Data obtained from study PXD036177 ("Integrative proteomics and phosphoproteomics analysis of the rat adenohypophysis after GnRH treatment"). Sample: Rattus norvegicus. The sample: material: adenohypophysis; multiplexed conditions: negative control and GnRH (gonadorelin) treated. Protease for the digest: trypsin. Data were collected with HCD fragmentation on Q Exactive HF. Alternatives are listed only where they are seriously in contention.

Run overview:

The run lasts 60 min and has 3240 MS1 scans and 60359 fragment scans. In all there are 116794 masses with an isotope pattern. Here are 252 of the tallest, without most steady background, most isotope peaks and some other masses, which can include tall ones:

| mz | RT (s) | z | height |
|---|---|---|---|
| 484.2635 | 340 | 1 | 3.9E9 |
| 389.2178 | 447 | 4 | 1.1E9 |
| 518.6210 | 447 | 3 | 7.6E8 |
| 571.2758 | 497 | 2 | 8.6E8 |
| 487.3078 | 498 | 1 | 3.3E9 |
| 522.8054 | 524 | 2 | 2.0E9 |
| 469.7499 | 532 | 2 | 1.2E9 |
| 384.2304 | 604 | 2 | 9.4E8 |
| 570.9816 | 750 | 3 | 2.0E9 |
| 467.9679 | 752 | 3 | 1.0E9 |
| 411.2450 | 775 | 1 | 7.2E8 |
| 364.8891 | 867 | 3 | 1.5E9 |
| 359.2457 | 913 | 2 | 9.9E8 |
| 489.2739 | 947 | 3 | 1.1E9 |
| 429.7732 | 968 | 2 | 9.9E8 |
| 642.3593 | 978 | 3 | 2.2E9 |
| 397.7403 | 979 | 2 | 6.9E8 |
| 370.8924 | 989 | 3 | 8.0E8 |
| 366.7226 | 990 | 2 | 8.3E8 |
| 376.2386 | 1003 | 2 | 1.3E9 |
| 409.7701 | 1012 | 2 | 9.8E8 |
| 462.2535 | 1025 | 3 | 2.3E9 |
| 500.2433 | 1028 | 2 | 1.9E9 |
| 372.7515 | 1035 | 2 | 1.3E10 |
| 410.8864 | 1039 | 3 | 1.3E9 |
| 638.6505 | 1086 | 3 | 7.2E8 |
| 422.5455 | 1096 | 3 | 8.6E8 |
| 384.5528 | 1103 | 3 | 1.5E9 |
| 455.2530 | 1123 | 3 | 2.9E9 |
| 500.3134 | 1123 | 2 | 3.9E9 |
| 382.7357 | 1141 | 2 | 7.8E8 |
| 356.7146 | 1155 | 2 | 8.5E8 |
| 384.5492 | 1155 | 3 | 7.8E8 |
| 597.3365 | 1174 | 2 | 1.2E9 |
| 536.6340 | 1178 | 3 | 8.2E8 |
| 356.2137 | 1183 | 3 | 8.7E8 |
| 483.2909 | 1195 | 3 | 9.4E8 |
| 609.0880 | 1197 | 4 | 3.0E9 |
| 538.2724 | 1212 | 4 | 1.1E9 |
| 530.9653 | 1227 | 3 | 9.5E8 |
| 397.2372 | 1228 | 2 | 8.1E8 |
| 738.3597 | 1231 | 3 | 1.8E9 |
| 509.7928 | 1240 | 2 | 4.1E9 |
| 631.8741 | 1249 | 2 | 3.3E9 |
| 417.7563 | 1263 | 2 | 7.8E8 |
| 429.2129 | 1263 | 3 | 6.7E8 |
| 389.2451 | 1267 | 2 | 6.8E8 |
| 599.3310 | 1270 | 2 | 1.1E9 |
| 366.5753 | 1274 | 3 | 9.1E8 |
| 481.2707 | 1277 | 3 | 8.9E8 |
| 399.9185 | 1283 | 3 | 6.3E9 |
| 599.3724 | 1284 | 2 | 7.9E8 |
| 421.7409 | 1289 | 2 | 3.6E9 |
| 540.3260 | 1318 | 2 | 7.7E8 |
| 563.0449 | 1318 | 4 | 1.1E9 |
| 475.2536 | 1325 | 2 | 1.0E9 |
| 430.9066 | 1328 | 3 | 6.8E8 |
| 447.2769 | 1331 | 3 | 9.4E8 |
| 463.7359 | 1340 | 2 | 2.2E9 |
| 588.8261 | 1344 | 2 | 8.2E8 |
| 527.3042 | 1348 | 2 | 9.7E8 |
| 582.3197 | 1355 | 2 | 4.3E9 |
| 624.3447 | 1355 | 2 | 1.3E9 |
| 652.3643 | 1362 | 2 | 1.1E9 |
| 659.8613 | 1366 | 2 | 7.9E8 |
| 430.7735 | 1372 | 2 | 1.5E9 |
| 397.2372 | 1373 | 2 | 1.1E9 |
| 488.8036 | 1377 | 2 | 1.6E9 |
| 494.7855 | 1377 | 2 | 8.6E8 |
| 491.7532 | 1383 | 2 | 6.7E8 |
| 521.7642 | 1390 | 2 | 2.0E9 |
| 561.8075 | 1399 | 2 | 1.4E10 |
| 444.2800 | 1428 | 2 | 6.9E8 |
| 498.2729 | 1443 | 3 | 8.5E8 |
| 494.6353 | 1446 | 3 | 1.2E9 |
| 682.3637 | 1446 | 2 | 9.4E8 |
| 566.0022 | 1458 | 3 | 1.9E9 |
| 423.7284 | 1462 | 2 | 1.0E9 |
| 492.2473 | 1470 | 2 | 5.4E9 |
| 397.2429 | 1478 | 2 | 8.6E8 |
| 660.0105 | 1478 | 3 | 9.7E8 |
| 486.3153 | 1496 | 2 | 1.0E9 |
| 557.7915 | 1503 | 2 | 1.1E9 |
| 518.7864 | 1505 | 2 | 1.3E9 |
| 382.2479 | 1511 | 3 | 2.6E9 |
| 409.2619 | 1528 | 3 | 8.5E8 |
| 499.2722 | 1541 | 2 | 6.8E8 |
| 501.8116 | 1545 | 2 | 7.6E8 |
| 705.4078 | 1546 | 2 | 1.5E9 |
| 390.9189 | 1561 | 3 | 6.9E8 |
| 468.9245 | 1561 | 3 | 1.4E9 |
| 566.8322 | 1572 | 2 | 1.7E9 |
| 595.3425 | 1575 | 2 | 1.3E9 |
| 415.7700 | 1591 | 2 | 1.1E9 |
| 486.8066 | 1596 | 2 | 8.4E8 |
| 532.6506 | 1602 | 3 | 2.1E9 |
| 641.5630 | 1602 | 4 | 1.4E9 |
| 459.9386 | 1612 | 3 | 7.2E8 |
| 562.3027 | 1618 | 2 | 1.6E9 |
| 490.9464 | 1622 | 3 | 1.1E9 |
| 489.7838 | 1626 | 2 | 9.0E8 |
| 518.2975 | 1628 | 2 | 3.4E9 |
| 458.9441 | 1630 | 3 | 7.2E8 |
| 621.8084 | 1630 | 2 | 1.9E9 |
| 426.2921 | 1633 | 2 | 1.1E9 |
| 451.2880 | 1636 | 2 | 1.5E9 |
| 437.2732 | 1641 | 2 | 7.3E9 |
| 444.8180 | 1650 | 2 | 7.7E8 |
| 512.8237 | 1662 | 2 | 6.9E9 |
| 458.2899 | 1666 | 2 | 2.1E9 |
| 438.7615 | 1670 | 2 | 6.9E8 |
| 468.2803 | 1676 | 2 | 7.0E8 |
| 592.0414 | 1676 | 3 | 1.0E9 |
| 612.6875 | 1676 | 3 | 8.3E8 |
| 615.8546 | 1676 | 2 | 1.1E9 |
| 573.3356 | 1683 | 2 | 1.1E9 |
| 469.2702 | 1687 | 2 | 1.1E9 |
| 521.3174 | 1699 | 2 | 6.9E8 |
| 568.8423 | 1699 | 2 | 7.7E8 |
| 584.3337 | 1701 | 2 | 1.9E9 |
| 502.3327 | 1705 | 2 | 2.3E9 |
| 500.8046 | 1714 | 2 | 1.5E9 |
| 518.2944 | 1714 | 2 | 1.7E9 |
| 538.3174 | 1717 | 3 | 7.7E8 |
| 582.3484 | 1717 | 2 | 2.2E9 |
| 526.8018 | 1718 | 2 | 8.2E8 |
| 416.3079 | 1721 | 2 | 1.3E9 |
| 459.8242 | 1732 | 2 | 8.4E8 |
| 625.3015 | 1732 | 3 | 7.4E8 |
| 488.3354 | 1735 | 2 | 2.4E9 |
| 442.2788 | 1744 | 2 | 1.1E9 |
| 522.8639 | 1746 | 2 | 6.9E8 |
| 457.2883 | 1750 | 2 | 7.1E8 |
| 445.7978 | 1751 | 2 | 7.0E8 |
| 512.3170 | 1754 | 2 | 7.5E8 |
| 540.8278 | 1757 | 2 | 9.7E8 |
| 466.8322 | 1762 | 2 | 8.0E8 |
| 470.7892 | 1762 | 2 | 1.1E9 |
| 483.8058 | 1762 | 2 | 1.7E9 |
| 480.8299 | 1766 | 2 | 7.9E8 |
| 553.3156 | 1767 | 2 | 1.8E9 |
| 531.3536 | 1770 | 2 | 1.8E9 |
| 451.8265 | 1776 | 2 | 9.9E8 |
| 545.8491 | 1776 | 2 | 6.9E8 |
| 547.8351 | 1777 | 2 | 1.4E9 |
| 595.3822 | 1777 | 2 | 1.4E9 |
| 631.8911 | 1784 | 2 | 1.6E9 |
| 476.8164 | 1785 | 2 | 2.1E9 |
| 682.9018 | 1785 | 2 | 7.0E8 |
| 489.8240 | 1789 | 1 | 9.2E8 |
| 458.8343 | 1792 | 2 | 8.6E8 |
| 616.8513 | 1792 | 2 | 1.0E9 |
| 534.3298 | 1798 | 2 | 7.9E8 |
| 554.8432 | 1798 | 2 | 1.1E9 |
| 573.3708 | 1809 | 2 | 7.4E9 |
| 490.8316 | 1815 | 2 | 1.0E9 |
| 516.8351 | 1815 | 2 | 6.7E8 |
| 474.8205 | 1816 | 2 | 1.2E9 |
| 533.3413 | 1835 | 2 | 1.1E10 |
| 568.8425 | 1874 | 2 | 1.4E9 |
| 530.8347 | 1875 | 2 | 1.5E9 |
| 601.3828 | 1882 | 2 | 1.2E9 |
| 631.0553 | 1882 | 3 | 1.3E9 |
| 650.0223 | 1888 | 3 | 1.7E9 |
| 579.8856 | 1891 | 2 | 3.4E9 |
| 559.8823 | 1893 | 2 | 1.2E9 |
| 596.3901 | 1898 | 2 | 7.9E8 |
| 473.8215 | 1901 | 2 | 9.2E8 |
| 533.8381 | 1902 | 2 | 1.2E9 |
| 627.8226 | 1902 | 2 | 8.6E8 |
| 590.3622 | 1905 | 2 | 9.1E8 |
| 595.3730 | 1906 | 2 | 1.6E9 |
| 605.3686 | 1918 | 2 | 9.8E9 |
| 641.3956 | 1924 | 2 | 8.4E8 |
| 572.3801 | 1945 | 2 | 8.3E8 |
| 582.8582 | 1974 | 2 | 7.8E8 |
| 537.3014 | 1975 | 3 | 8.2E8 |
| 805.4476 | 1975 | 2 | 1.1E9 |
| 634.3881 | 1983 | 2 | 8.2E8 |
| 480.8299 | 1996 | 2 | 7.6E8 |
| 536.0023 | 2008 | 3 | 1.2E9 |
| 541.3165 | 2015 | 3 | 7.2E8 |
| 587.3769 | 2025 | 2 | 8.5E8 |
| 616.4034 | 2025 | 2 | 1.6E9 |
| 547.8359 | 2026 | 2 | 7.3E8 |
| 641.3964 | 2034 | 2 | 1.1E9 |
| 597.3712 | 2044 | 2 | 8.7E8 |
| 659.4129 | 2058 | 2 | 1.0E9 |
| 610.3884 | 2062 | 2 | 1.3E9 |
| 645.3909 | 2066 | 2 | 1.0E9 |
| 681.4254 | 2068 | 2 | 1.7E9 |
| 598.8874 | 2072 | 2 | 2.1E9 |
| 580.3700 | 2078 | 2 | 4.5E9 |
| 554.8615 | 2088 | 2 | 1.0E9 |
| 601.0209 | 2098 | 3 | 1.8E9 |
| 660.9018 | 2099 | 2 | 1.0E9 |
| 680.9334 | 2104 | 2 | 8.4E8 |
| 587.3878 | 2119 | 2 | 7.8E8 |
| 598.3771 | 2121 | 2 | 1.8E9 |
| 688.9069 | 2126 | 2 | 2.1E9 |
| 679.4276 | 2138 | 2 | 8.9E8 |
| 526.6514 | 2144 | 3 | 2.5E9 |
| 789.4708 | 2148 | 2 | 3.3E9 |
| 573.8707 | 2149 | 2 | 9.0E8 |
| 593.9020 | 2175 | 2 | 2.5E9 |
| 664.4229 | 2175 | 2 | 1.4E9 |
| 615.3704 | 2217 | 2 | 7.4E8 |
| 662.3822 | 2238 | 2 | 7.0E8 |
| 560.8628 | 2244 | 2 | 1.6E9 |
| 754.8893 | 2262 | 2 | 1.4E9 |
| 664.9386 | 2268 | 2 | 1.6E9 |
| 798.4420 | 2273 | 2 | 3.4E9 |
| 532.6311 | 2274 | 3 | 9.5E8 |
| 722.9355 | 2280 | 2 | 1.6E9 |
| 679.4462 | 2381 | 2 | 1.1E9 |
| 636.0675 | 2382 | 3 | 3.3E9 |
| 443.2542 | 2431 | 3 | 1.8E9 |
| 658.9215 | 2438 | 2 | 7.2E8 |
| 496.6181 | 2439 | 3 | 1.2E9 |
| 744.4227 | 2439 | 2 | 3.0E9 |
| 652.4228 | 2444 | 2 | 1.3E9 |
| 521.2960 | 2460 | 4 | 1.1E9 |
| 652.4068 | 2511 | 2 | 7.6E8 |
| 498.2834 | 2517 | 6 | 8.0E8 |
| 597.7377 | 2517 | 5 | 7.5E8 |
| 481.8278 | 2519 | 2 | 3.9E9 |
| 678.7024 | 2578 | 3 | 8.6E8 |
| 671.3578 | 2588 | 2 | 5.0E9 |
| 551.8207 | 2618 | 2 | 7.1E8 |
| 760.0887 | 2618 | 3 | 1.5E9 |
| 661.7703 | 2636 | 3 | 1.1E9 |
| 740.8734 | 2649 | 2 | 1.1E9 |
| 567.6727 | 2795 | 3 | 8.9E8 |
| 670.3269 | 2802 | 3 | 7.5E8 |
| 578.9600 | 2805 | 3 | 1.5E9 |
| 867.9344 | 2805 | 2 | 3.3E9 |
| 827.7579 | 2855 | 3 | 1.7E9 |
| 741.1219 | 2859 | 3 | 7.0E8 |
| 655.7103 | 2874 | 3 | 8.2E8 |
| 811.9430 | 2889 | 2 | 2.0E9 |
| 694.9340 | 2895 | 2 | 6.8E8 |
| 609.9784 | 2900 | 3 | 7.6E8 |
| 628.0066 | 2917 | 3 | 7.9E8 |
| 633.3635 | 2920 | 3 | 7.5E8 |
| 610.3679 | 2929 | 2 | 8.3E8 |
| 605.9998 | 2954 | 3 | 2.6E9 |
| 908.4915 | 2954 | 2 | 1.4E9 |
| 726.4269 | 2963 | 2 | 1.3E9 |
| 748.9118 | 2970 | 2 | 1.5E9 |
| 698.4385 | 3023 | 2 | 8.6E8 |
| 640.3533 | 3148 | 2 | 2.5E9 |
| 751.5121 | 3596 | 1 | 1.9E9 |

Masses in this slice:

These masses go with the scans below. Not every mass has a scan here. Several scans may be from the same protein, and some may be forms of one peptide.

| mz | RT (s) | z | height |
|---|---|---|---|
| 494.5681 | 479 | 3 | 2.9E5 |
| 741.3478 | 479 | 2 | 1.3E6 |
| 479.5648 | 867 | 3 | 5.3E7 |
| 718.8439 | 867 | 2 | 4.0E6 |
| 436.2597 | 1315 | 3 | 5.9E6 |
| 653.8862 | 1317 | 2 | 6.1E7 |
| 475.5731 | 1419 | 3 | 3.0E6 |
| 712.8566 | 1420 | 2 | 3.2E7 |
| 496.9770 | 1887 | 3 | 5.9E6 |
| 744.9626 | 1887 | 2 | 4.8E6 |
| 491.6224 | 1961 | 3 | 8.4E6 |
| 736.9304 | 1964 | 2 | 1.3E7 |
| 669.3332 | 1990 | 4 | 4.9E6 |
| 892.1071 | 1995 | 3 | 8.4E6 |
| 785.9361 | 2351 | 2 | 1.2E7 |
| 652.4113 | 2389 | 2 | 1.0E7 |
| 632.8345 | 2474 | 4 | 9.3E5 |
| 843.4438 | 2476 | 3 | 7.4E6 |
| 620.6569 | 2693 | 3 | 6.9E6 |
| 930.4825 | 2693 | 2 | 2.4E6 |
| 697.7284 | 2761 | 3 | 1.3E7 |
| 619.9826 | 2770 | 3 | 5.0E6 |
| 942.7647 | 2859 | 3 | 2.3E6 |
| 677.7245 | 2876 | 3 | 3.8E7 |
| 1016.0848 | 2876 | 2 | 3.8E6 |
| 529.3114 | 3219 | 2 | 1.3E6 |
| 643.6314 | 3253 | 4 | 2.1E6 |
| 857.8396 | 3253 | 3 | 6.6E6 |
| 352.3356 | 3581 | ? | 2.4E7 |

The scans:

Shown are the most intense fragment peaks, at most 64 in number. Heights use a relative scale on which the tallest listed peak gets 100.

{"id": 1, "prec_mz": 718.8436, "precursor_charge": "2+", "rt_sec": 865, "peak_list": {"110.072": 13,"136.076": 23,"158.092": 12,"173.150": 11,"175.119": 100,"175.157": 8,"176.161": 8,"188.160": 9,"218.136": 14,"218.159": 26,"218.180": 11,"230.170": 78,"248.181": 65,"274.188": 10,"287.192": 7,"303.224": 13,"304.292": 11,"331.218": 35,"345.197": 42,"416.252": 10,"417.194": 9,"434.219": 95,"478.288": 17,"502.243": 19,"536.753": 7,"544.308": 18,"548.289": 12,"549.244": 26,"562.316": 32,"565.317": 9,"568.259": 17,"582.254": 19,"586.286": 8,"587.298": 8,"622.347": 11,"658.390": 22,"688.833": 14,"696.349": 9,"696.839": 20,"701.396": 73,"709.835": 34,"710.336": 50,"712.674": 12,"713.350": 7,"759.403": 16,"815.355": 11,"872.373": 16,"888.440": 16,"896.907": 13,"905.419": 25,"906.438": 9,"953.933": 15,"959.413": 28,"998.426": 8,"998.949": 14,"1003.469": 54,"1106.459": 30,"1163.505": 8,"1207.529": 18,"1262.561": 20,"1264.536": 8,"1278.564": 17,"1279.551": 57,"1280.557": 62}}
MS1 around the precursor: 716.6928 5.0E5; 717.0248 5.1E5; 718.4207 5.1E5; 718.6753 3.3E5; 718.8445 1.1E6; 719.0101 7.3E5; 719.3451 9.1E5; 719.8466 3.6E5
What it could be:
1) [+229.1629]-TFSGHEDC[+57.0215]VR (0.99)
Fragment annotation: imm H (110.07), y(1)-NH3 (158.09), y(1) (175.12), whole tag (230.17), y(2) (274.19), a(1) (303.22), b(1) (331.22), y(3)-NH3 (417.19), y(3) (434.22), b(2) (478.29), b(7)^2 (502.24), y(4) (549.24), b(3) (565.32), b(8)^2 (582.25), b(4) (622.35), parent-H2O^2 (709.84), parent-NH3^2 (710.34), b(5) (759.40), y(6) (815.36), y(7) (872.37), b(6) (888.44), y(8) (959.41), b(7) (1003.47), y(9) (1106.46), b(8) (1163.51), b(9) (1262.56)

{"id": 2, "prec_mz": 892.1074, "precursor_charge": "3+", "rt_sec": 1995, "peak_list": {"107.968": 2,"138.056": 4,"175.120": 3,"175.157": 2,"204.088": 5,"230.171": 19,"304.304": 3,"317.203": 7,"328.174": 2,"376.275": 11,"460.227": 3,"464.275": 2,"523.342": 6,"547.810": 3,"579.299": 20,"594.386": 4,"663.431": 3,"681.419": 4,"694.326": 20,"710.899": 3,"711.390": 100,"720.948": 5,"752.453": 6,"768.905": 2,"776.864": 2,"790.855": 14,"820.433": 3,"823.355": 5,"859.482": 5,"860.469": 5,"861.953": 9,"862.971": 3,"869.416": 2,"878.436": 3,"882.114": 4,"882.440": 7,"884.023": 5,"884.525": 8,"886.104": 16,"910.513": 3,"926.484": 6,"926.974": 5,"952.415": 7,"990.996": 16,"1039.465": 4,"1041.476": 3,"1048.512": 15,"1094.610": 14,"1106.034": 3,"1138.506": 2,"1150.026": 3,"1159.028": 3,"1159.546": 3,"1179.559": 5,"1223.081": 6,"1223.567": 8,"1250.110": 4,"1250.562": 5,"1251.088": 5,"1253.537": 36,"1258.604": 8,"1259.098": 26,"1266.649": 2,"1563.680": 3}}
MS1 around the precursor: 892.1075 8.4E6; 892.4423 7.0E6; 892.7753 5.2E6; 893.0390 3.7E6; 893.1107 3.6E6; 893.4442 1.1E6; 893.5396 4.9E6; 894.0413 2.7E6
What it could be:
1) [+229.1629]-SFDDEESVDGNRPSSAASAFK[+229.1629] (0.99)
Fragment annotation: whole tag (230.17), b(1) (317.20), GNR internal (328.17), y(1) (376.28), b(2) (464.28), y(2) (523.34), y(9)^2 (547.81), b(3) (579.30), y(3) (594.39), y(4) (681.42), b(4) (694.33), y(12)^2 (711.39), y(5) (752.45), y(13)^2 (768.91), b(12)^2 (790.86), b(5) (823.36), y(15)^2 (861.95), parent-H2O^3 (886.10), y(7) (910.51), y(16)^2 (926.48), b(6) (952.42), y(17)^2 (991.00), y(18)^2 (1048.51), y(9) (1094.61), y(19)^2 (1106.03), b(8) (1138.51), b(20)^2 (1150.03), y(20)^2 (1179.56), b(9) (1253.54), b(12)-NH3 (1563.68)

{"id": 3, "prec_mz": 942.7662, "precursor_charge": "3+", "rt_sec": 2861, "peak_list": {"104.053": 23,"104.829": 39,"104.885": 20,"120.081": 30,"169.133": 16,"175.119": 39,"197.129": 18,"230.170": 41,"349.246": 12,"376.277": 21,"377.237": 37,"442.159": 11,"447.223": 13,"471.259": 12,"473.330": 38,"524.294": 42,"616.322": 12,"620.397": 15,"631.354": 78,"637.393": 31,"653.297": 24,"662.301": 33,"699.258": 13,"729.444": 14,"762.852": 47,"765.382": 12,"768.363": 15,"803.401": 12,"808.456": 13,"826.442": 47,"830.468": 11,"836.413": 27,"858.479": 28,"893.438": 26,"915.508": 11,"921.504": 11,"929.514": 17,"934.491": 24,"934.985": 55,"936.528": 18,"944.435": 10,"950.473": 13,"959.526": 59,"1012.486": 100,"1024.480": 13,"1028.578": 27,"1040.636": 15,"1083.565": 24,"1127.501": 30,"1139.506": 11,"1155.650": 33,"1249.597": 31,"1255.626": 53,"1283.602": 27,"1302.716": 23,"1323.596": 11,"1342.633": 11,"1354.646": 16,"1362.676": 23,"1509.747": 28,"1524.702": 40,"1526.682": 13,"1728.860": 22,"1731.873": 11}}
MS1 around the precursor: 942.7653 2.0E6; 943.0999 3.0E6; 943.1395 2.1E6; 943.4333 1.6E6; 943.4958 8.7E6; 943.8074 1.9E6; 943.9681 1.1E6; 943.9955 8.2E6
What it could be:
1) [+229.1629]-YMPGSAGMDTTMAGVDPFTGNSAYR (0.90)
Fragment annotation: imm M (104.05), imm F (120.08), y(1) (175.12), whole tag (230.17), b(5) (765.38), y(7) (768.36), b(6) (836.41), b(7) (893.44), y(9) (1012.49), b(8) (1024.48), b(9) (1139.51), y(12) (1283.60), b(11)-H2O (1323.60), y(13) (1354.65)
Probable co-eluting peptide: [+229.1629]-FFLGNQFGDSQQLR [z=2] - y(5) (631.35), b(3) (637.39), y(7) (803.40), b(5) (808.46), y(8) (950.47), y(11) (1249.60), b(9) (1255.63), y(12) (1362.68), y(13) (1509.75)

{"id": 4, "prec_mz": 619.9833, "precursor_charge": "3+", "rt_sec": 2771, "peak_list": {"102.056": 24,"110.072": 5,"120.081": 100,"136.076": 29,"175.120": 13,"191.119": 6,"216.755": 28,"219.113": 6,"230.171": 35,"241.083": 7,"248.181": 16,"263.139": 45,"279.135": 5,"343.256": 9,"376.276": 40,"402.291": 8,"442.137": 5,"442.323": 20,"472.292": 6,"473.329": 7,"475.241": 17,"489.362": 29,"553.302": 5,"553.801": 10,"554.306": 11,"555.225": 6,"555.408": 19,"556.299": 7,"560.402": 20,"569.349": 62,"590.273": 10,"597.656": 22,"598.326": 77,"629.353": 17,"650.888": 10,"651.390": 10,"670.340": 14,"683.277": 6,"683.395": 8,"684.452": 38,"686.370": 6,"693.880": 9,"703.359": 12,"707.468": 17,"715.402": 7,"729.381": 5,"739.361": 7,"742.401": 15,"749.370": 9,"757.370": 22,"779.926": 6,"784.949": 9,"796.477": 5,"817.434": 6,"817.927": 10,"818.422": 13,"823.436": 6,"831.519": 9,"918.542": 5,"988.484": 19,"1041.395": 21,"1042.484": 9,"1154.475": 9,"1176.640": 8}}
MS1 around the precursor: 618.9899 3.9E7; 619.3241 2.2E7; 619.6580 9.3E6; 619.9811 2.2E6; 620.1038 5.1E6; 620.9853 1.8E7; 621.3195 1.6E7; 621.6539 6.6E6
What it could be:
1) [+229.1629]-YYNSIGDIIDHYR (0.99)
Fragment annotation: imm H (110.07), imm Y (136.08), y(1) (175.12), whole tag (230.17), y(3) (475.24), b(2) (556.30), y(4) (590.27), b(3) (670.34), y(5) (703.36), a(4) (729.38), b(4)-H2O (739.36), b(4) (757.37), y(8) (988.48), b(7) (1042.48)
Probable co-eluting peptide: [+229.1629]-LVIEFSEEYPNK[+229.1629]PPTVR [z=4] - b(2) (442.32), b(3) (555.41), b(4) (684.45), b(5) (831.52), b(8) (1176.64)

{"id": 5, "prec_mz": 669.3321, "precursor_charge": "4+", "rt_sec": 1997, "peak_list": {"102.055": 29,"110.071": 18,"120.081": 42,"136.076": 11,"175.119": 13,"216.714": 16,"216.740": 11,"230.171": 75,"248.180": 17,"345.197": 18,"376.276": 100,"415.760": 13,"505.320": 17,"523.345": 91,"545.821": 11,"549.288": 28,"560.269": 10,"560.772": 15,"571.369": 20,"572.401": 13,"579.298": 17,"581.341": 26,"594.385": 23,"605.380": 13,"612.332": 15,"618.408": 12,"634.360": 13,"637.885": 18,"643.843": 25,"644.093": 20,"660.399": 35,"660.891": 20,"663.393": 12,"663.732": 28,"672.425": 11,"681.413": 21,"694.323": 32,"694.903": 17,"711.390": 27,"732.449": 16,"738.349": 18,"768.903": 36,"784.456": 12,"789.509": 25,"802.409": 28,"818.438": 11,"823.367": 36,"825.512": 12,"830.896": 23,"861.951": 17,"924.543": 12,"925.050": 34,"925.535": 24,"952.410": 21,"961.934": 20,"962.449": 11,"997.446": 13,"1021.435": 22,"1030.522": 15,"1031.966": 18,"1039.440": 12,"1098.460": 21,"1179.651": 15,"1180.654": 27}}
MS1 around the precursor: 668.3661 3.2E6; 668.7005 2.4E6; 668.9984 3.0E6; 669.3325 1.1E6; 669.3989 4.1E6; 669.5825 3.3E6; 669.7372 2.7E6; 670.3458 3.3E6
Same neutral mass as scan 2, in a different charge state and at about the same time. Shared peaks include that scan's b(6), y(1), y(2), y(3), y(4), y(12)^2, y(13)^2 and y(15)^2.
What it could be:
1) [+229.1629]-SFDDEESVDGNRPSSAASAFK[+229.1629] (0.99)
Fragment annotation: imm E (102.06), imm F (120.08), whole tag (230.17), y(1) (376.28), y(2) (523.35), b(3) (579.30), y(3) (594.39), y(4) (681.41), b(4) (694.32), y(12)^2 (711.39), y(13)^2 (768.90), y(14)^2 (818.44), b(5) (823.37), y(15)^2 (861.95), b(6) (952.41), b(16)^2 (961.93), b(17)^2 (997.45), b(7)-H2O (1021.44), b(18)-H2O^2 (1031.97), b(7) (1039.44)

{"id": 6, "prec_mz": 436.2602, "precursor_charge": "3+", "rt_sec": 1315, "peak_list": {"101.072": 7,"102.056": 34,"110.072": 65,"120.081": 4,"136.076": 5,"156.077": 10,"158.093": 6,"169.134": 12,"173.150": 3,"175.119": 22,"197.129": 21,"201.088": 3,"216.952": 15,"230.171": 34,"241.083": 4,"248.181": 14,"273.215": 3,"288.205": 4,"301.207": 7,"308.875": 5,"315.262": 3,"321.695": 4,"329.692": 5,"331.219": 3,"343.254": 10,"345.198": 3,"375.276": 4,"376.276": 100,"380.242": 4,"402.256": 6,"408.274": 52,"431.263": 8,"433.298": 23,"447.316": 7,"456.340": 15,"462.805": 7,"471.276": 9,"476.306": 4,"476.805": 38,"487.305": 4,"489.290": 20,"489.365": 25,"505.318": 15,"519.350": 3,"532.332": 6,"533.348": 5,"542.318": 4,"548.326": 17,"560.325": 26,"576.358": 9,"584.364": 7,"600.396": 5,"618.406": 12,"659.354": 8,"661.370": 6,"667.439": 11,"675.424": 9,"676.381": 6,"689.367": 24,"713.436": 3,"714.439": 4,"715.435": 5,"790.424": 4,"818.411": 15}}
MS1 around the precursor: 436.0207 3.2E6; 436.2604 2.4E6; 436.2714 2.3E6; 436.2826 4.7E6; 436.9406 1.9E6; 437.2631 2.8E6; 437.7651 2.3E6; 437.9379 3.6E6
What it could be:
1) [+229.1629]-TASAEEIK[+229.1629] (0.99)
Fragment annotation: imm E (102.06), whole tag (230.17), b(1) (331.22), y(1) (376.28), b(2) (402.26), b(3)-H2O (471.28), b(3) (489.29), y(2) (489.37), a(4) (532.33), b(4)-H2O (542.32), b(4) (560.33), y(3)-H2O (600.40), y(3) (618.41), a(5) (661.37), b(5) (689.37), b(6) (818.41)

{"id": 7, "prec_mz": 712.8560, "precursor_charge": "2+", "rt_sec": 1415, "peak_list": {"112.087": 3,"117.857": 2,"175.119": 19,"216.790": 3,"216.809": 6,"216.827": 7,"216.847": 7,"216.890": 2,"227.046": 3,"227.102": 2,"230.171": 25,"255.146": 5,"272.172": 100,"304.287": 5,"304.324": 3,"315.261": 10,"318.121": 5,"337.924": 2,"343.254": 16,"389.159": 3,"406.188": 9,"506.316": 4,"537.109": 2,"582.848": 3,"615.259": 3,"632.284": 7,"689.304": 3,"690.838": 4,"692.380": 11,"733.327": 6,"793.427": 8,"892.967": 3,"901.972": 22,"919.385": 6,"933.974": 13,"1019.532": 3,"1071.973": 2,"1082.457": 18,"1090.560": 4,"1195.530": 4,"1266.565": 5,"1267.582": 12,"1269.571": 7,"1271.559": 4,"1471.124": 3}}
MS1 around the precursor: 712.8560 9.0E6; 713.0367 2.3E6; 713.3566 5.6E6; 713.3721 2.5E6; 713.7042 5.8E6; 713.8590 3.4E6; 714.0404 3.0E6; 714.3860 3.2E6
What it could be:
1) [+229.1629]-IYGETPEAC[+57.0215]R (0.99)
Fragment annotation: imm R-NH3 (112.09), y(1) (175.12), whole tag (230.17), a(1) (315.26), y(2)-NH3 (318.12), b(1) (343.25), y(3)-NH3 (389.16), y(3) (406.19), b(2) (506.32), y(5)-NH3 (615.26), y(5) (632.28), b(4) (692.38), y(6) (733.33), b(5) (793.43), y(8) (919.39), b(7) (1019.53), y(9) (1082.46), b(8) (1090.56)

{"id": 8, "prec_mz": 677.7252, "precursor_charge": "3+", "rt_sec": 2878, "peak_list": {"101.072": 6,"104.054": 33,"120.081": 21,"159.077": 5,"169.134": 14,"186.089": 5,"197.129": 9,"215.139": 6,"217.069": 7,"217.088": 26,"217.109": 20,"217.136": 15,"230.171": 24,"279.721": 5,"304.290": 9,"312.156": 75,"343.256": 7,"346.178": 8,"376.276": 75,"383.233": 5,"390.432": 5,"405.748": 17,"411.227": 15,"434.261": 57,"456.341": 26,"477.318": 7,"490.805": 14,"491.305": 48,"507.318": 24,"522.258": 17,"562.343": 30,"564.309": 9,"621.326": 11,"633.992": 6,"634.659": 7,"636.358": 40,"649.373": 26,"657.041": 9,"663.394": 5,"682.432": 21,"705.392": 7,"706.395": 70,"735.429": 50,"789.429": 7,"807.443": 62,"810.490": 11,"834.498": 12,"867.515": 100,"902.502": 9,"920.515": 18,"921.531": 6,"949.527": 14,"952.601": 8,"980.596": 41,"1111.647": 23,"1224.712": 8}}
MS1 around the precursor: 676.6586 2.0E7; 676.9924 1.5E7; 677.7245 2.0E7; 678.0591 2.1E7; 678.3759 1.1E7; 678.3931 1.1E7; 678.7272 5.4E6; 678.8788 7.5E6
What it could be:
1) [+229.1629]-ILPEQGLMLTGSADK[+229.1629] (0.99)
Fragment annotation: imm Q (101.07), imm M (104.05), TG internal (159.08), QG internal (186.09), LT-H2O internal (197.13), LT internal (215.14), whole tag (230.17), b(1) (343.26), MLT internal (346.18), y(1) (376.28), b(2) (456.34), y(2) (491.31), y(3) (562.34), y(4) (649.37), b(4) (682.43), y(5) (706.40), y(6)-H2O (789.43), y(6) (807.44), b(5) (810.49), b(6) (867.52), y(7)-H2O (902.50), y(7) (920.52), a(7) (952.60), b(7) (980.60), b(8) (1111.65), b(9) (1224.71)

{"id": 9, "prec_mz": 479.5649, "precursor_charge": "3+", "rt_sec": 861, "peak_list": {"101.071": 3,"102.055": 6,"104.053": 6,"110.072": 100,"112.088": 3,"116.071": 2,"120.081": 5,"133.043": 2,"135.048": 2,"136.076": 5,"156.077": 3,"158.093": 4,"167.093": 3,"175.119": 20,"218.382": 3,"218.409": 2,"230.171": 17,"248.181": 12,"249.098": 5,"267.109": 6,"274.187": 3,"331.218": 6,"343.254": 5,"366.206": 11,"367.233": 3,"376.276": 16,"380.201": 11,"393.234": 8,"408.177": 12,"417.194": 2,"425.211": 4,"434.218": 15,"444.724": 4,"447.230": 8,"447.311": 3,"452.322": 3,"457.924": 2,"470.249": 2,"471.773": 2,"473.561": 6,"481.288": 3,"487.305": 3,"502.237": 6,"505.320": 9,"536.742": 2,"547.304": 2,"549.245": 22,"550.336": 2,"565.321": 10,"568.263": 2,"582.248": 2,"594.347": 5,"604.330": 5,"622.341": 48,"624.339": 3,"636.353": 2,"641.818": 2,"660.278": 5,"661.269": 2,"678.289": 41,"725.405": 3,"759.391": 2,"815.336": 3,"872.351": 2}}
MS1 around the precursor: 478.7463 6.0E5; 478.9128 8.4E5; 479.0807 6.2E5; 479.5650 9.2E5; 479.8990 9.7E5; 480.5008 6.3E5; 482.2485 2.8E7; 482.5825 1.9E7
Same neutral mass as scan 1, at another charge and at about the same time. The peaks in common include scan 1's b(5), b(7)^2, b(8)^2, y(1), y(2), y(3), y(4) and y(6).
What it could be:
1) [+229.1629]-TFSGHEDC[+57.0215]VR (0.99)
Fragment annotation: imm E (102.06), imm H (110.07), imm R-NH3 (112.09), imm F (120.08), imm C(cam) (133.04), y(1)-NH3 (158.09), y(1) (175.12), whole tag (230.17), HE-H2O internal (249.10), HE internal (267.11), y(2) (274.19), b(1) (331.22), b(5)^2 (380.20), y(6)^2 (408.18), y(3)-NH3 (417.19), y(3) (434.22), b(6)^2 (444.72), parent-H2O^3 (473.56), b(7)^2 (502.24), b(3)-H2O (547.30), y(4) (549.25), b(3) (565.32), b(8)^2 (582.25), a(4) (594.35), b(4)-H2O (604.33), b(4) (622.34), y(5)-H2O (660.28), y(5)-NH3 (661.27), y(5) (678.29), b(5) (759.39), y(6) (815.34)

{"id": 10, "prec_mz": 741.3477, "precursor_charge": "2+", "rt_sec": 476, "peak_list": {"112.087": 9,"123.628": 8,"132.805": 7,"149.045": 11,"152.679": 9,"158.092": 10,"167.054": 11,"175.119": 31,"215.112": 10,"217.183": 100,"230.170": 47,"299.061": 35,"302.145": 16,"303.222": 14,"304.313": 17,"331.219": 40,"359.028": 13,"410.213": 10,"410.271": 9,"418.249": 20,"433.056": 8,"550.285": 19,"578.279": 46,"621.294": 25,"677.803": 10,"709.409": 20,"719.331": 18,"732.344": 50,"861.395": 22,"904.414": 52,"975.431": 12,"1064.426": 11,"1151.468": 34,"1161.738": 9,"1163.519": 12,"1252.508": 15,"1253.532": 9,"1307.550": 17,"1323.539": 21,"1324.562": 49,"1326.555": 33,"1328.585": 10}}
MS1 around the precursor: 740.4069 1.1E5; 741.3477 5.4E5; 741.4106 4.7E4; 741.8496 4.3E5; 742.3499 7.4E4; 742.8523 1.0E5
What it could be:
1) [+229.1629]-TSC[+57.0215]PGENTSSGR (0.99)
Fragment annotation: imm R-NH3 (112.09), y(1)-NH3 (158.09), y(1) (175.12), y(2)-NH3 (215.11), whole tag (230.17), y(3)-NH3 (302.15), a(1) (303.22), b(1) (331.22), b(2) (418.25), a(3) (550.29), b(3) (578.28), y(6) (621.29), b(5) (732.34), b(6) (861.40), y(9) (904.41), b(7) (975.43), y(10) (1064.43), y(11) (1151.47), b(9) (1163.52), b(11) (1307.55)

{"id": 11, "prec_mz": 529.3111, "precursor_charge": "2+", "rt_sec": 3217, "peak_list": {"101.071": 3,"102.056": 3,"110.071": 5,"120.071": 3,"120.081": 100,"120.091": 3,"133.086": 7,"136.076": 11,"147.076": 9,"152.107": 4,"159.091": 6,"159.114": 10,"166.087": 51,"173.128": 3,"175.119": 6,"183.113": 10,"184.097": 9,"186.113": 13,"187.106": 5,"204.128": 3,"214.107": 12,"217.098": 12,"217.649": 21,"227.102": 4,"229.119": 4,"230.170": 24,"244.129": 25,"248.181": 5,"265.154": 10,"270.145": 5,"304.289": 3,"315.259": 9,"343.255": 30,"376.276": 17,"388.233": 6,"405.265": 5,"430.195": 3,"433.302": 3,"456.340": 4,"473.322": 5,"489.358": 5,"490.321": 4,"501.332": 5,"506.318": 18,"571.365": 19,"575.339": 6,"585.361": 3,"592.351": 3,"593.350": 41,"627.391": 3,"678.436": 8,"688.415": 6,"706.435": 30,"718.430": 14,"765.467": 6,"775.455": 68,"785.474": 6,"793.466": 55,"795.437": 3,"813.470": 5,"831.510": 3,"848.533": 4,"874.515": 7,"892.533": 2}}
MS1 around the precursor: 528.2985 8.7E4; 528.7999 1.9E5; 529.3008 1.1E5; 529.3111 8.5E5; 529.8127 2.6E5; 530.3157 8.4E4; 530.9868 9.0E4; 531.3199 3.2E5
What it could be:
1) [+229.1629]-IYSISVF (0.85)
2) [+229.1629]-LYSLSVF (0.05)
3) [+229.1629]-IYSLSVF (0.05)
Leucine and isoleucine cannot be told apart here.
Fragment annotation (first sequence): imm F (120.08), imm Y (136.08), SV-CO internal (159.11), y(1) (166.09), SV internal (187.11), whole tag (230.17), y(2) (265.15), a(1) (315.26), b(1) (343.26), b(2) (506.32), b(3)-H2O (575.34), b(3) (593.35), a(4) (678.44), b(4) (706.44), a(5) (765.47), b(5)-H2O (775.46), b(5) (793.47), b(6) (892.53)

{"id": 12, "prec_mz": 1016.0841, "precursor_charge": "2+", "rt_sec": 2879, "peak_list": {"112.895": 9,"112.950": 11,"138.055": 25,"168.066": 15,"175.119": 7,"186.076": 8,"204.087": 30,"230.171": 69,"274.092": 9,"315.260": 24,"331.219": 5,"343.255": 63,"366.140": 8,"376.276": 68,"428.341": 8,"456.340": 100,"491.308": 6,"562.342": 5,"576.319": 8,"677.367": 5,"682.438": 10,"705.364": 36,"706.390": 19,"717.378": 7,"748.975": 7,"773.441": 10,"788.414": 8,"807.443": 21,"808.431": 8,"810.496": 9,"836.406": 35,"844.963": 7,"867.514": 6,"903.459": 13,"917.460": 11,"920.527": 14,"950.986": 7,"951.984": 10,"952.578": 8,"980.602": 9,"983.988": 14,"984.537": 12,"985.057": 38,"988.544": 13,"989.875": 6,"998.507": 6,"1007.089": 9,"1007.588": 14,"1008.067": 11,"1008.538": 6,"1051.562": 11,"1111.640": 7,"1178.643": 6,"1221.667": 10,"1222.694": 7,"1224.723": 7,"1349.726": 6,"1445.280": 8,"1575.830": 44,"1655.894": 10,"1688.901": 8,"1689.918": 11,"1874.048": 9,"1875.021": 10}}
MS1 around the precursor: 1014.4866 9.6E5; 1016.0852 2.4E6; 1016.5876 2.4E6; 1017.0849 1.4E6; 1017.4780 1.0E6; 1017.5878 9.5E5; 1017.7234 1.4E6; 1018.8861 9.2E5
The same neutral mass as scan 8, at another charge and at about the same time. Shared peaks include scan 8's b(8), b(9), y(1), y(2), y(3), y(5), y(6) and y(7).
What it could be:
1) [+229.1629]-ILPEQGLMLTGSADK[+229.1629] (0.99)
Fragment annotation: whole tag (230.17), a(1) (315.26), b(1) (343.26), y(1) (376.28), a(2) (428.34), b(2) (456.34), y(2) (491.31), y(3) (562.34), b(4) (682.44), y(5) (706.39), y(13)^2 (788.41), y(6) (807.44), b(5) (810.50), y(14)^2 (844.96), b(6) (867.51), y(7) (920.53), b(7) (980.60), parent-H2O^2 (1007.09), parent-NH3^2 (1007.59), y(8) (1051.56), b(8) (1111.64), y(10) (1221.67), b(9) (1224.72), y(11) (1349.73), y(13) (1575.83), b(14) (1655.89), y(14) (1688.90), y(14) isotope (1689.92)

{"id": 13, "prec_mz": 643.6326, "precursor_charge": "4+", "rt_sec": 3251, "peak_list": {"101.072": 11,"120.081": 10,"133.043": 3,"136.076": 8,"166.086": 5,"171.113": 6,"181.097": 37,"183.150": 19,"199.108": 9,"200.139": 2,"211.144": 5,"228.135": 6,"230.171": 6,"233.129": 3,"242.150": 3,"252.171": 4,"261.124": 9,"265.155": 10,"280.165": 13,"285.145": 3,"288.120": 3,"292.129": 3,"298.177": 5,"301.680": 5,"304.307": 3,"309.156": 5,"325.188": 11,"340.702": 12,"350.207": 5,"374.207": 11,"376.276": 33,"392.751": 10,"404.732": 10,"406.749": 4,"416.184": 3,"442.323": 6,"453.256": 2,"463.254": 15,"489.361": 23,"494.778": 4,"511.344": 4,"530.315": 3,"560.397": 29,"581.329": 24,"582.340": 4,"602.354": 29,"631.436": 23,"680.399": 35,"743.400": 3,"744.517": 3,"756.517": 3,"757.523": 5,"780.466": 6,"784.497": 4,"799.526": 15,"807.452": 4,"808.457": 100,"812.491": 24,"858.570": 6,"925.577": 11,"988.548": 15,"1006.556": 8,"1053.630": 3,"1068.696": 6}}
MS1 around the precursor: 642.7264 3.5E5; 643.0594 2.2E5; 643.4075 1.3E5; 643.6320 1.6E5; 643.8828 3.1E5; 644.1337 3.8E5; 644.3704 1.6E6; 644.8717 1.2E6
What it could be:
1) [+229.1629]-VLC[+57.0215]PIIQTADYPINLAAIK[+229.1629] (0.99)
Fragment annotation: imm Q (101.07), imm C(cam) (133.04), imm Y (136.08), whole tag (230.17), TAD internal (288.12), PIN internal (325.19), YPI internal (374.21), y(1) (376.28), b(2) (442.32), y(2) (489.36), y(3) (560.40), b(3) (602.35), y(4) (631.44), y(5) (744.52), a(5) (784.50), b(5) (812.49), y(6) (858.57), b(6) (925.58), b(7) (1053.63), y(8) (1068.70)

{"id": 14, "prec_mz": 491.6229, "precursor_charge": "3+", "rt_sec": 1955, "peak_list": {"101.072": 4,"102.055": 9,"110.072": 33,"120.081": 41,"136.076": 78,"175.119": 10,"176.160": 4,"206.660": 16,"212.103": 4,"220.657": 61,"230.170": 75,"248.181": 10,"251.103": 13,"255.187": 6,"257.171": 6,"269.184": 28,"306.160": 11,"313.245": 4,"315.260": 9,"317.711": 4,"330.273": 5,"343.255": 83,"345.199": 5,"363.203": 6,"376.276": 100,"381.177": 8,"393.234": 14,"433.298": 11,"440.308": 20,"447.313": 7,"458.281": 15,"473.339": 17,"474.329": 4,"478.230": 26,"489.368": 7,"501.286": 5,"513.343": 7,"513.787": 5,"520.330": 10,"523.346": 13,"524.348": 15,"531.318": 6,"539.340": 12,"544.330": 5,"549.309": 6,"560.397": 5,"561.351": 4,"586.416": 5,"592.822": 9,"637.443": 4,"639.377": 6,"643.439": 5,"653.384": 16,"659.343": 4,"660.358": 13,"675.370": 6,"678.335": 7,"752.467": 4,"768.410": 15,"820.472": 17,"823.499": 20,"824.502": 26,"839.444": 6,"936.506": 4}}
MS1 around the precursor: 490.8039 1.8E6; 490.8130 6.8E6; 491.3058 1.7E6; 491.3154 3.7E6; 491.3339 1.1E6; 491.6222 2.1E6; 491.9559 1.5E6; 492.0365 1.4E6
What it could be:
1) [+229.1629]-LPPPADYNK[+229.1629] (0.98)
Fragment annotation: imm Y (136.08), whole tag (230.17), a(1) (315.26), b(1) (343.26), PPPA internal (363.20), y(1) (376.28), PPAD internal (381.18), b(2) (440.31), PPPAD internal (478.23), y(3) (653.38), y(4) (768.41), b(6) (820.47), y(5) (839.44), y(6) (936.51)

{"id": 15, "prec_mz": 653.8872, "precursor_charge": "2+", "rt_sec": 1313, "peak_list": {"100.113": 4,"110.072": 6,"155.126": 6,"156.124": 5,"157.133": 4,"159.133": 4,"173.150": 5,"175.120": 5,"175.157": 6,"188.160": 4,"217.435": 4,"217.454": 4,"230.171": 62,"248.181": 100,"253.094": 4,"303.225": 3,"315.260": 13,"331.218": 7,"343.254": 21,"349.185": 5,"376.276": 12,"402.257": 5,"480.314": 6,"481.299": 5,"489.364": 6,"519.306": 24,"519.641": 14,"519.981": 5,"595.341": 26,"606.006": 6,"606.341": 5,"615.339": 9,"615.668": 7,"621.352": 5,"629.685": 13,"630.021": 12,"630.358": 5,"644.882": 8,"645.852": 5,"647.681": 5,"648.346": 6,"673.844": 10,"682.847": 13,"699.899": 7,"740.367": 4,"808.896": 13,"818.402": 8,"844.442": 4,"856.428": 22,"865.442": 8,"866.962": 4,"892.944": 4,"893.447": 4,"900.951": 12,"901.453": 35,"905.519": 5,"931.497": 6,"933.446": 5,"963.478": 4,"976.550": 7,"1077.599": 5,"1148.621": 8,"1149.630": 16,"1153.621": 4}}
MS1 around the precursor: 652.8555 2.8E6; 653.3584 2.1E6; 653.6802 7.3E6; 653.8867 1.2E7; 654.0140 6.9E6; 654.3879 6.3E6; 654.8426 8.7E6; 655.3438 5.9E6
Same neutral mass as scan 6, in a different charge state and at about the same time. Shared peaks include scan 6's b(1), b(2), b(6), y(1) and y(2).
What it could be:
1) [+229.1629]-TASAEEIK[+229.1629] (0.90)
Fragment annotation: whole tag (230.17), a(1) (303.23), b(1) (331.22), y(1) (376.28), b(2) (402.26), y(2) (489.36), parent-H2O^2 (644.88), b(6) (818.40), y(6) (905.52), b(7) (931.50), y(7) (976.55)

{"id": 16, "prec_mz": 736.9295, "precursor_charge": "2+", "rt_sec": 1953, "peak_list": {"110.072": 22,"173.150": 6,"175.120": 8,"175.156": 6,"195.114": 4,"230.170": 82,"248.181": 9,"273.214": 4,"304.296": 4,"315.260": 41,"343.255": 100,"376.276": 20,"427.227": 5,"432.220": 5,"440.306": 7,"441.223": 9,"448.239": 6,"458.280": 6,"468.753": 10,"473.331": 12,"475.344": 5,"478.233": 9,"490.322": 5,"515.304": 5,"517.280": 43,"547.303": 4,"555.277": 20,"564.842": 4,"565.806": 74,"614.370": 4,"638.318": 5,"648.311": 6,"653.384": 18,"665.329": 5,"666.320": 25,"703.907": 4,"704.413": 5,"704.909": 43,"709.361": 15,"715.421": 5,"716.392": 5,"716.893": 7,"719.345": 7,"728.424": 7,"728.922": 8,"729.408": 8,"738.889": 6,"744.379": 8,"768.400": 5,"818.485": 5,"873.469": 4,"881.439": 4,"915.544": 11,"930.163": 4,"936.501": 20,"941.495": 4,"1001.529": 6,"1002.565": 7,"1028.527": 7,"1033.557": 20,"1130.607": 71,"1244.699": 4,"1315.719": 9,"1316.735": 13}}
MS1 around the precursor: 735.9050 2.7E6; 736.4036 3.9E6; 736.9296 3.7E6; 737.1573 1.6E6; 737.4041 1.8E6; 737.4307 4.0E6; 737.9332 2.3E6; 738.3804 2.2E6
The same neutral mass as scan 14, in a different charge state and at about the same time. The peaks in common include that scan's b(1), b(2), y(1), y(3) and y(6).
What it could be:
1) [+229.1629]-LPPPADYNK[+229.1629] (0.99)
Fragment annotation: PP internal (195.11), whole tag (230.17), a(1) (315.26), b(1) (343.26), y(1) (376.28), b(2) (440.31), y(6)^2 (468.75), PPPAD internal (478.23), y(2) (490.32), y(7)^2 (517.28), y(8)^2 (565.81), y(3) (653.38), y(6) (936.50), y(7) (1033.56), y(8) (1130.61)

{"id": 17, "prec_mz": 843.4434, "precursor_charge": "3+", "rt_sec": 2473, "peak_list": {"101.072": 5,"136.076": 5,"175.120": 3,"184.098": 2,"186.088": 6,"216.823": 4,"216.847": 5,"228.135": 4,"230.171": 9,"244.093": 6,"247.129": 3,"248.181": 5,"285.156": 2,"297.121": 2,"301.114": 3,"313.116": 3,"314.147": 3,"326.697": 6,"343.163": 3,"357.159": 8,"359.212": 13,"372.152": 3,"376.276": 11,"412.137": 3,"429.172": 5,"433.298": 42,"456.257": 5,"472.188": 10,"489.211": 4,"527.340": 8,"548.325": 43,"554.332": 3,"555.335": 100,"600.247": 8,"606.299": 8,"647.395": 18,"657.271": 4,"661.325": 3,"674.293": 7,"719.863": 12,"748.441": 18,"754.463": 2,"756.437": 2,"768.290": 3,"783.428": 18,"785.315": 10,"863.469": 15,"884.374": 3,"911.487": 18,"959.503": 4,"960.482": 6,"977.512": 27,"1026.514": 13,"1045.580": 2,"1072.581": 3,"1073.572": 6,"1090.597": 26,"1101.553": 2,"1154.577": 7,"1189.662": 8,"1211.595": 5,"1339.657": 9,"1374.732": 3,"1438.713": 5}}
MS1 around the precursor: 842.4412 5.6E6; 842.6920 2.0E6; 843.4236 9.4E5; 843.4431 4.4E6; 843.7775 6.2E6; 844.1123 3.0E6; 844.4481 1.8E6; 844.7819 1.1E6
What it could be:
1) [+229.1629]-EPVPMQDQGQVLNDTVDGK[+229.1629] (0.99)
Fragment annotation: imm Q (101.07), QG internal (186.09), QV internal (228.14), whole tag (230.17), QD internal (244.09), GQV internal (285.16), DQG internal (301.11), QGQ internal (314.15), LND internal (343.16), PMQ internal (357.16), b(1) (359.21), QDQ internal (372.15), y(1) (376.28), QDQG internal (429.17), y(2) (433.30), PMQD internal (472.19), a(3) (527.34), y(3) (548.33), b(3) (555.34), PMQDQ internal (600.25), y(4) (647.40), PMQDQG internal (657.27), y(5) (748.44), b(5) (783.43), y(6) (863.47), b(6) (911.49), y(7)-H2O (959.50), y(7)-NH3 (960.48), y(7) (977.51), b(7) (1026.51), y(8)-H2O (1072.58), y(8)-NH3 (1073.57), y(8) (1090.60), b(8) (1154.58), y(9) (1189.66), b(9) (1211.60), b(10) (1339.66), y(11) (1374.73), b(11) (1438.71)

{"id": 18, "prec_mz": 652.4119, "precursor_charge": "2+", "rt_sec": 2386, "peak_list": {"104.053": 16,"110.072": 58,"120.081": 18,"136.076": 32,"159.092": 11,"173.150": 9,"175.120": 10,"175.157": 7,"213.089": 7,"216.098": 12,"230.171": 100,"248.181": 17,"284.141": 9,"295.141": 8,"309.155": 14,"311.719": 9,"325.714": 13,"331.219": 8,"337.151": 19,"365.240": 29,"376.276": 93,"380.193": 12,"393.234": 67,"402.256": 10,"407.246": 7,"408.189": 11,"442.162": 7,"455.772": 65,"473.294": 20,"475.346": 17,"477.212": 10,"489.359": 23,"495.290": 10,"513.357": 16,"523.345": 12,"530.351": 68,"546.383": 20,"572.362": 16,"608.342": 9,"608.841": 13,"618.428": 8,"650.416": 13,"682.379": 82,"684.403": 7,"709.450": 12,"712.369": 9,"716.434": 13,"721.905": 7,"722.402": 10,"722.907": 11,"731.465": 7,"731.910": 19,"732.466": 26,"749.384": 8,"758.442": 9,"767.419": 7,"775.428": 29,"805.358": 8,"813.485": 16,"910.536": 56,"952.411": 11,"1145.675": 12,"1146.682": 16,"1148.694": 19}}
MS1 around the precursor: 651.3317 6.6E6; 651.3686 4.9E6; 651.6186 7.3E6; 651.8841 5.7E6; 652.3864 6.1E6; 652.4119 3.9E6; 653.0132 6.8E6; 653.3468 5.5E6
What it could be:
1) [+229.1629]-TAAVWAVK[+229.1629] (0.99)
Fragment annotation: imm W (159.09), whole tag (230.17), b(1) (331.22), y(1) (376.28), b(2) (402.26), b(3) (473.29), y(2) (475.35), y(3) (546.38), b(4) (572.36), y(4) (732.47), b(5) (758.44), b(7)-H2O (910.54)

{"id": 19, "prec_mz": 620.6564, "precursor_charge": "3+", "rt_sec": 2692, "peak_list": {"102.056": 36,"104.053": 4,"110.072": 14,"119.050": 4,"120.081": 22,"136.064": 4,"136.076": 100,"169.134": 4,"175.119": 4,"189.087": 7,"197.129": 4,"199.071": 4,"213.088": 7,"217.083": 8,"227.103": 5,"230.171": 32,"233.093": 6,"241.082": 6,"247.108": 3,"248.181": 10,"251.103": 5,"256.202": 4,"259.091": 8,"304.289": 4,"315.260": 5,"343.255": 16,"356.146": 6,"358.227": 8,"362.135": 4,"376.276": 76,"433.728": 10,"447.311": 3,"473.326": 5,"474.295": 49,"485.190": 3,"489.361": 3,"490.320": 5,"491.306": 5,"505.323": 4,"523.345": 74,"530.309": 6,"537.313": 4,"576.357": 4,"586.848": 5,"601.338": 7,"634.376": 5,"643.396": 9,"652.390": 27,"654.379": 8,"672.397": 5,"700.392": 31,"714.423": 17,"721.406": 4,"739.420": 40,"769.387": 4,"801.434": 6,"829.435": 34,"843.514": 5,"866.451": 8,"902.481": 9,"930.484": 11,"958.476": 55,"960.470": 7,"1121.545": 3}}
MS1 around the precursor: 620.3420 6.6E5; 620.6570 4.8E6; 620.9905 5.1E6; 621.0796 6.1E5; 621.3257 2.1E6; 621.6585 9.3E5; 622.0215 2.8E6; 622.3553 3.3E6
What it could be:
1) [+229.1629]-IMPEEEYSEFK[+229.1629] (0.99)
Fragment annotation: imm E (102.06), imm M (104.05), imm F (120.08), imm Y (136.08), SE-CO internal (189.09), SE-H2O internal (199.07), SE internal (217.08), PE internal (227.10), whole tag (230.17), YS-H2O internal (233.09), EE-H2O internal (241.08), YS internal (251.10), EE internal (259.09), a(1) (315.26), b(1) (343.26), PEE internal (356.15), y(1) (376.28), b(2) (474.30), PEEE internal (485.19), y(2) (523.35), y(3)-H2O (634.38), y(3) (652.39), a(4) (672.40), b(4) (700.39), y(4)-H2O (721.41), y(4) (739.42), a(5) (801.43), b(5) (829.44), y(5) (902.48), parent^2 (930.48), b(6) (958.48), b(7) (1121.55)

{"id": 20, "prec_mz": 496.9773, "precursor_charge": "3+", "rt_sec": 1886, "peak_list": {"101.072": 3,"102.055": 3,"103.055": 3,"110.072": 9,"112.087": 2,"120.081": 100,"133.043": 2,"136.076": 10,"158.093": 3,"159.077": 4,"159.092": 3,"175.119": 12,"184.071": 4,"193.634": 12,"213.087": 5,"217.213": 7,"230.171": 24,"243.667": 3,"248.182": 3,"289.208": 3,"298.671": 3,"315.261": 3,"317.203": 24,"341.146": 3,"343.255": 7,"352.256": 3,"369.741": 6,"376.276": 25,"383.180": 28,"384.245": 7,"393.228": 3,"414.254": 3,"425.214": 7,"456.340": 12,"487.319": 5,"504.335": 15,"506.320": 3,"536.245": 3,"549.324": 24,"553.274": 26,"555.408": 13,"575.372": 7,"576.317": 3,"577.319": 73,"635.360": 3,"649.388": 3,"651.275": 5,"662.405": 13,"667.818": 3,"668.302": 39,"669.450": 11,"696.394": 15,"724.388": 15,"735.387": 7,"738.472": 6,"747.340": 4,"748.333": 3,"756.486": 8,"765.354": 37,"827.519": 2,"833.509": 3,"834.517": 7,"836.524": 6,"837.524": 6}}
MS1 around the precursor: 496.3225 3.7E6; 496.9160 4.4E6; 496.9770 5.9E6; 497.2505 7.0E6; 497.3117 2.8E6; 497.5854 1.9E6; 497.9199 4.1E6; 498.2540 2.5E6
What it could be:
1) [+229.1629]-ILVNSASAQK[+229.1629] (0.99)
Fragment annotation: imm Q (101.07), whole tag (230.17), a(1) (315.26), b(1) (343.26), y(1) (376.28), b(2) (456.34), y(2) (504.34), b(3) (555.41), y(3) (575.37), y(4) (662.41), b(4) (669.45), b(5)-H2O (738.47), b(5) (756.49), b(6) (827.52)

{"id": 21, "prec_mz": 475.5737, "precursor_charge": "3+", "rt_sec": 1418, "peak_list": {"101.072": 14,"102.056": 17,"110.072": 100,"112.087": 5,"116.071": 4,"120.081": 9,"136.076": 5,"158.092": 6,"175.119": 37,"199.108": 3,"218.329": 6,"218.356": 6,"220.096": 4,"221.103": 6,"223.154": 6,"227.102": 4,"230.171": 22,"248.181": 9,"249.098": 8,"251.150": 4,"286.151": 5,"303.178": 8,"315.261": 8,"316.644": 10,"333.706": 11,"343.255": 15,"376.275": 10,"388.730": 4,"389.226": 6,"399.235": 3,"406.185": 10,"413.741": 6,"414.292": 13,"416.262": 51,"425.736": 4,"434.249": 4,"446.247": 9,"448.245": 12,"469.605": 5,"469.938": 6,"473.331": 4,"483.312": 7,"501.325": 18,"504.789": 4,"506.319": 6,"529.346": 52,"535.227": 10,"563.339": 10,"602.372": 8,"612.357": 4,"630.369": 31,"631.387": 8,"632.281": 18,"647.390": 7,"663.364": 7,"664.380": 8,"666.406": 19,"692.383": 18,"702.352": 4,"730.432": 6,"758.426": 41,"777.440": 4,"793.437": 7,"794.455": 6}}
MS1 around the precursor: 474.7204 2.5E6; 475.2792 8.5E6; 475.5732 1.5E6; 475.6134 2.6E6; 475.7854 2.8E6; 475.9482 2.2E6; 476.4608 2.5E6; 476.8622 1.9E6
The same neutral mass as scan 7, at another charge and at about the same time. The peaks in common include that scan's b(1), b(2), b(4), b(5), y(1), y(3) and y(5).
What it could be:
1) [+229.1629]-IYGETPEAC[+57.0215]R (0.99)
Fragment annotation: imm E (102.06), imm R-NH3 (112.09), imm Y (136.08), y(1)-NH3 (158.09), y(1) (175.12), whole tag (230.17), a(1) (315.26), y(5)^2 (316.64), b(1) (343.26), y(3) (406.19), b(2) (506.32), y(4) (535.23), b(3) (563.34), y(5) (632.28), b(4) (692.38), b(5) (793.44)

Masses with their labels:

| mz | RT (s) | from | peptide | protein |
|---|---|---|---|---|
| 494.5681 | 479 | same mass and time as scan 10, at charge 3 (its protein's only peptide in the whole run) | [+229.1629]-TSC[+57.0215]PGENTSSGR | Ankzf1 (rests on one peptide) |
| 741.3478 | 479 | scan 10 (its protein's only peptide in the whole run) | [+229.1629]-TSC[+57.0215]PGENTSSGR | Ankzf1 (rests on one peptide) |
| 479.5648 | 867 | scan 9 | [+229.1629]-TFSGHEDC[+57.0215]VR | Plaa |
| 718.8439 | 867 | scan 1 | [+229.1629]-TFSGHEDC[+57.0215]VR | Plaa |
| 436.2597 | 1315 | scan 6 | [+229.1629]-TASAEEIK[+229.1629] | Plaa |
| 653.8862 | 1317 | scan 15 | [+229.1629]-TASAEEIK[+229.1629] | Plaa |
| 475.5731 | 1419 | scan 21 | [+229.1629]-IYGETPEAC[+57.0215]R | Fxr2 |
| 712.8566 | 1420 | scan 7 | [+229.1629]-IYGETPEAC[+57.0215]R | Fxr2 |
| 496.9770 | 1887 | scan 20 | [+229.1629]-ILVNSASAQK[+229.1629] | Clasp2 |
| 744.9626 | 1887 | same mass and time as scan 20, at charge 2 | [+229.1629]-ILVNSASAQK[+229.1629] | Clasp2 |
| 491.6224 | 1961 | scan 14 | [+229.1629]-LPPPADYNK[+229.1629] | Fxr2 |
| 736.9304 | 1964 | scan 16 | [+229.1629]-LPPPADYNK[+229.1629] | Fxr2 |
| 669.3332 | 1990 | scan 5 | [+229.1629]-SFDDEESVDGNRPSSAASAFK[+229.1629] | Clasp2 |
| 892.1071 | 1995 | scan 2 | [+229.1629]-SFDDEESVDGNRPSSAASAFK[+229.1629] | Clasp2 |
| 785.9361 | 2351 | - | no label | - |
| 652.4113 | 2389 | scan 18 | [+229.1629]-TAAVWAVK[+229.1629] | Plaa |
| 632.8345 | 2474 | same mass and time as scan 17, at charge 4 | [+229.1629]-EPVPMQDQGQVLNDTVDGK[+229.1629] | Rasa1 |
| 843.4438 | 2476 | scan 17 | [+229.1629]-EPVPMQDQGQVLNDTVDGK[+229.1629] | Rasa1 |
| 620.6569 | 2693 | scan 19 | [+229.1629]-IMPEEEYSEFK[+229.1629] | Rasa1 |
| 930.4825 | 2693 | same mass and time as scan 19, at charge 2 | [+229.1629]-IMPEEEYSEFK[+229.1629] | Rasa1 |
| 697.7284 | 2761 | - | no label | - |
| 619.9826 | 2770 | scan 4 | [+229.1629]-YYNSIGDIIDHYR | Rasa1 |
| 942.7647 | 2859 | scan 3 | [+229.1629]-YMPGSAGMDTTMAGVDPFTGNSAYR | Plaa |
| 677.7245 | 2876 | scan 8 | [+229.1629]-ILPEQGLMLTGSADK[+229.1629] | Plaa |
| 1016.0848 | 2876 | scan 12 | [+229.1629]-ILPEQGLMLTGSADK[+229.1629] | Plaa |
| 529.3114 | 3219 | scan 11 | [+229.1629]-IYSISVF | Plaa (or a close relative) |
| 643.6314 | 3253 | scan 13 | [+229.1629]-VLC[+57.0215]PIIQTADYPINLAAIK[+229.1629] | Clasp2 |
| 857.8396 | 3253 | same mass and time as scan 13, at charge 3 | [+229.1629]-VLC[+57.0215]PIIQTADYPINLAAIK[+229.1629] | Clasp2 |
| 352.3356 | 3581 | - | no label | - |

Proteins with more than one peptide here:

- Scans 1, 3, 6, 8, 9, 11, 12, 15 and 18: 6 peptides of Phospholipase A-2-activating protein (Plaa, P54319). These scans cover residues 151-173, 186-195, 234-240, 304-311 and 500-524 of its 795 residues. 1 of the peptides could also come from a close relative.
- Scans 2, 5, 13 and 20: 3 peptides of CLIP-associating protein 2 (Clasp2, Q99JD4). These scans cover residues 14-34, 489-498 and 1174-1192 of its 1286 residues.
- Scans 4, 17 and 19: 3 peptides of Ras GTPase-activating protein 1 (Rasa1, P50904). These scans cover residues 406-418, 430-448 and 708-718 of its 1038 residues.
- Scans 7, 14, 16 and 21: 2 peptides of FMR1 autosomal homolog 2 (Fxr2, A0A8J8YNR6). These scans cover residues 133-141 and 348-357 of its 749 residues.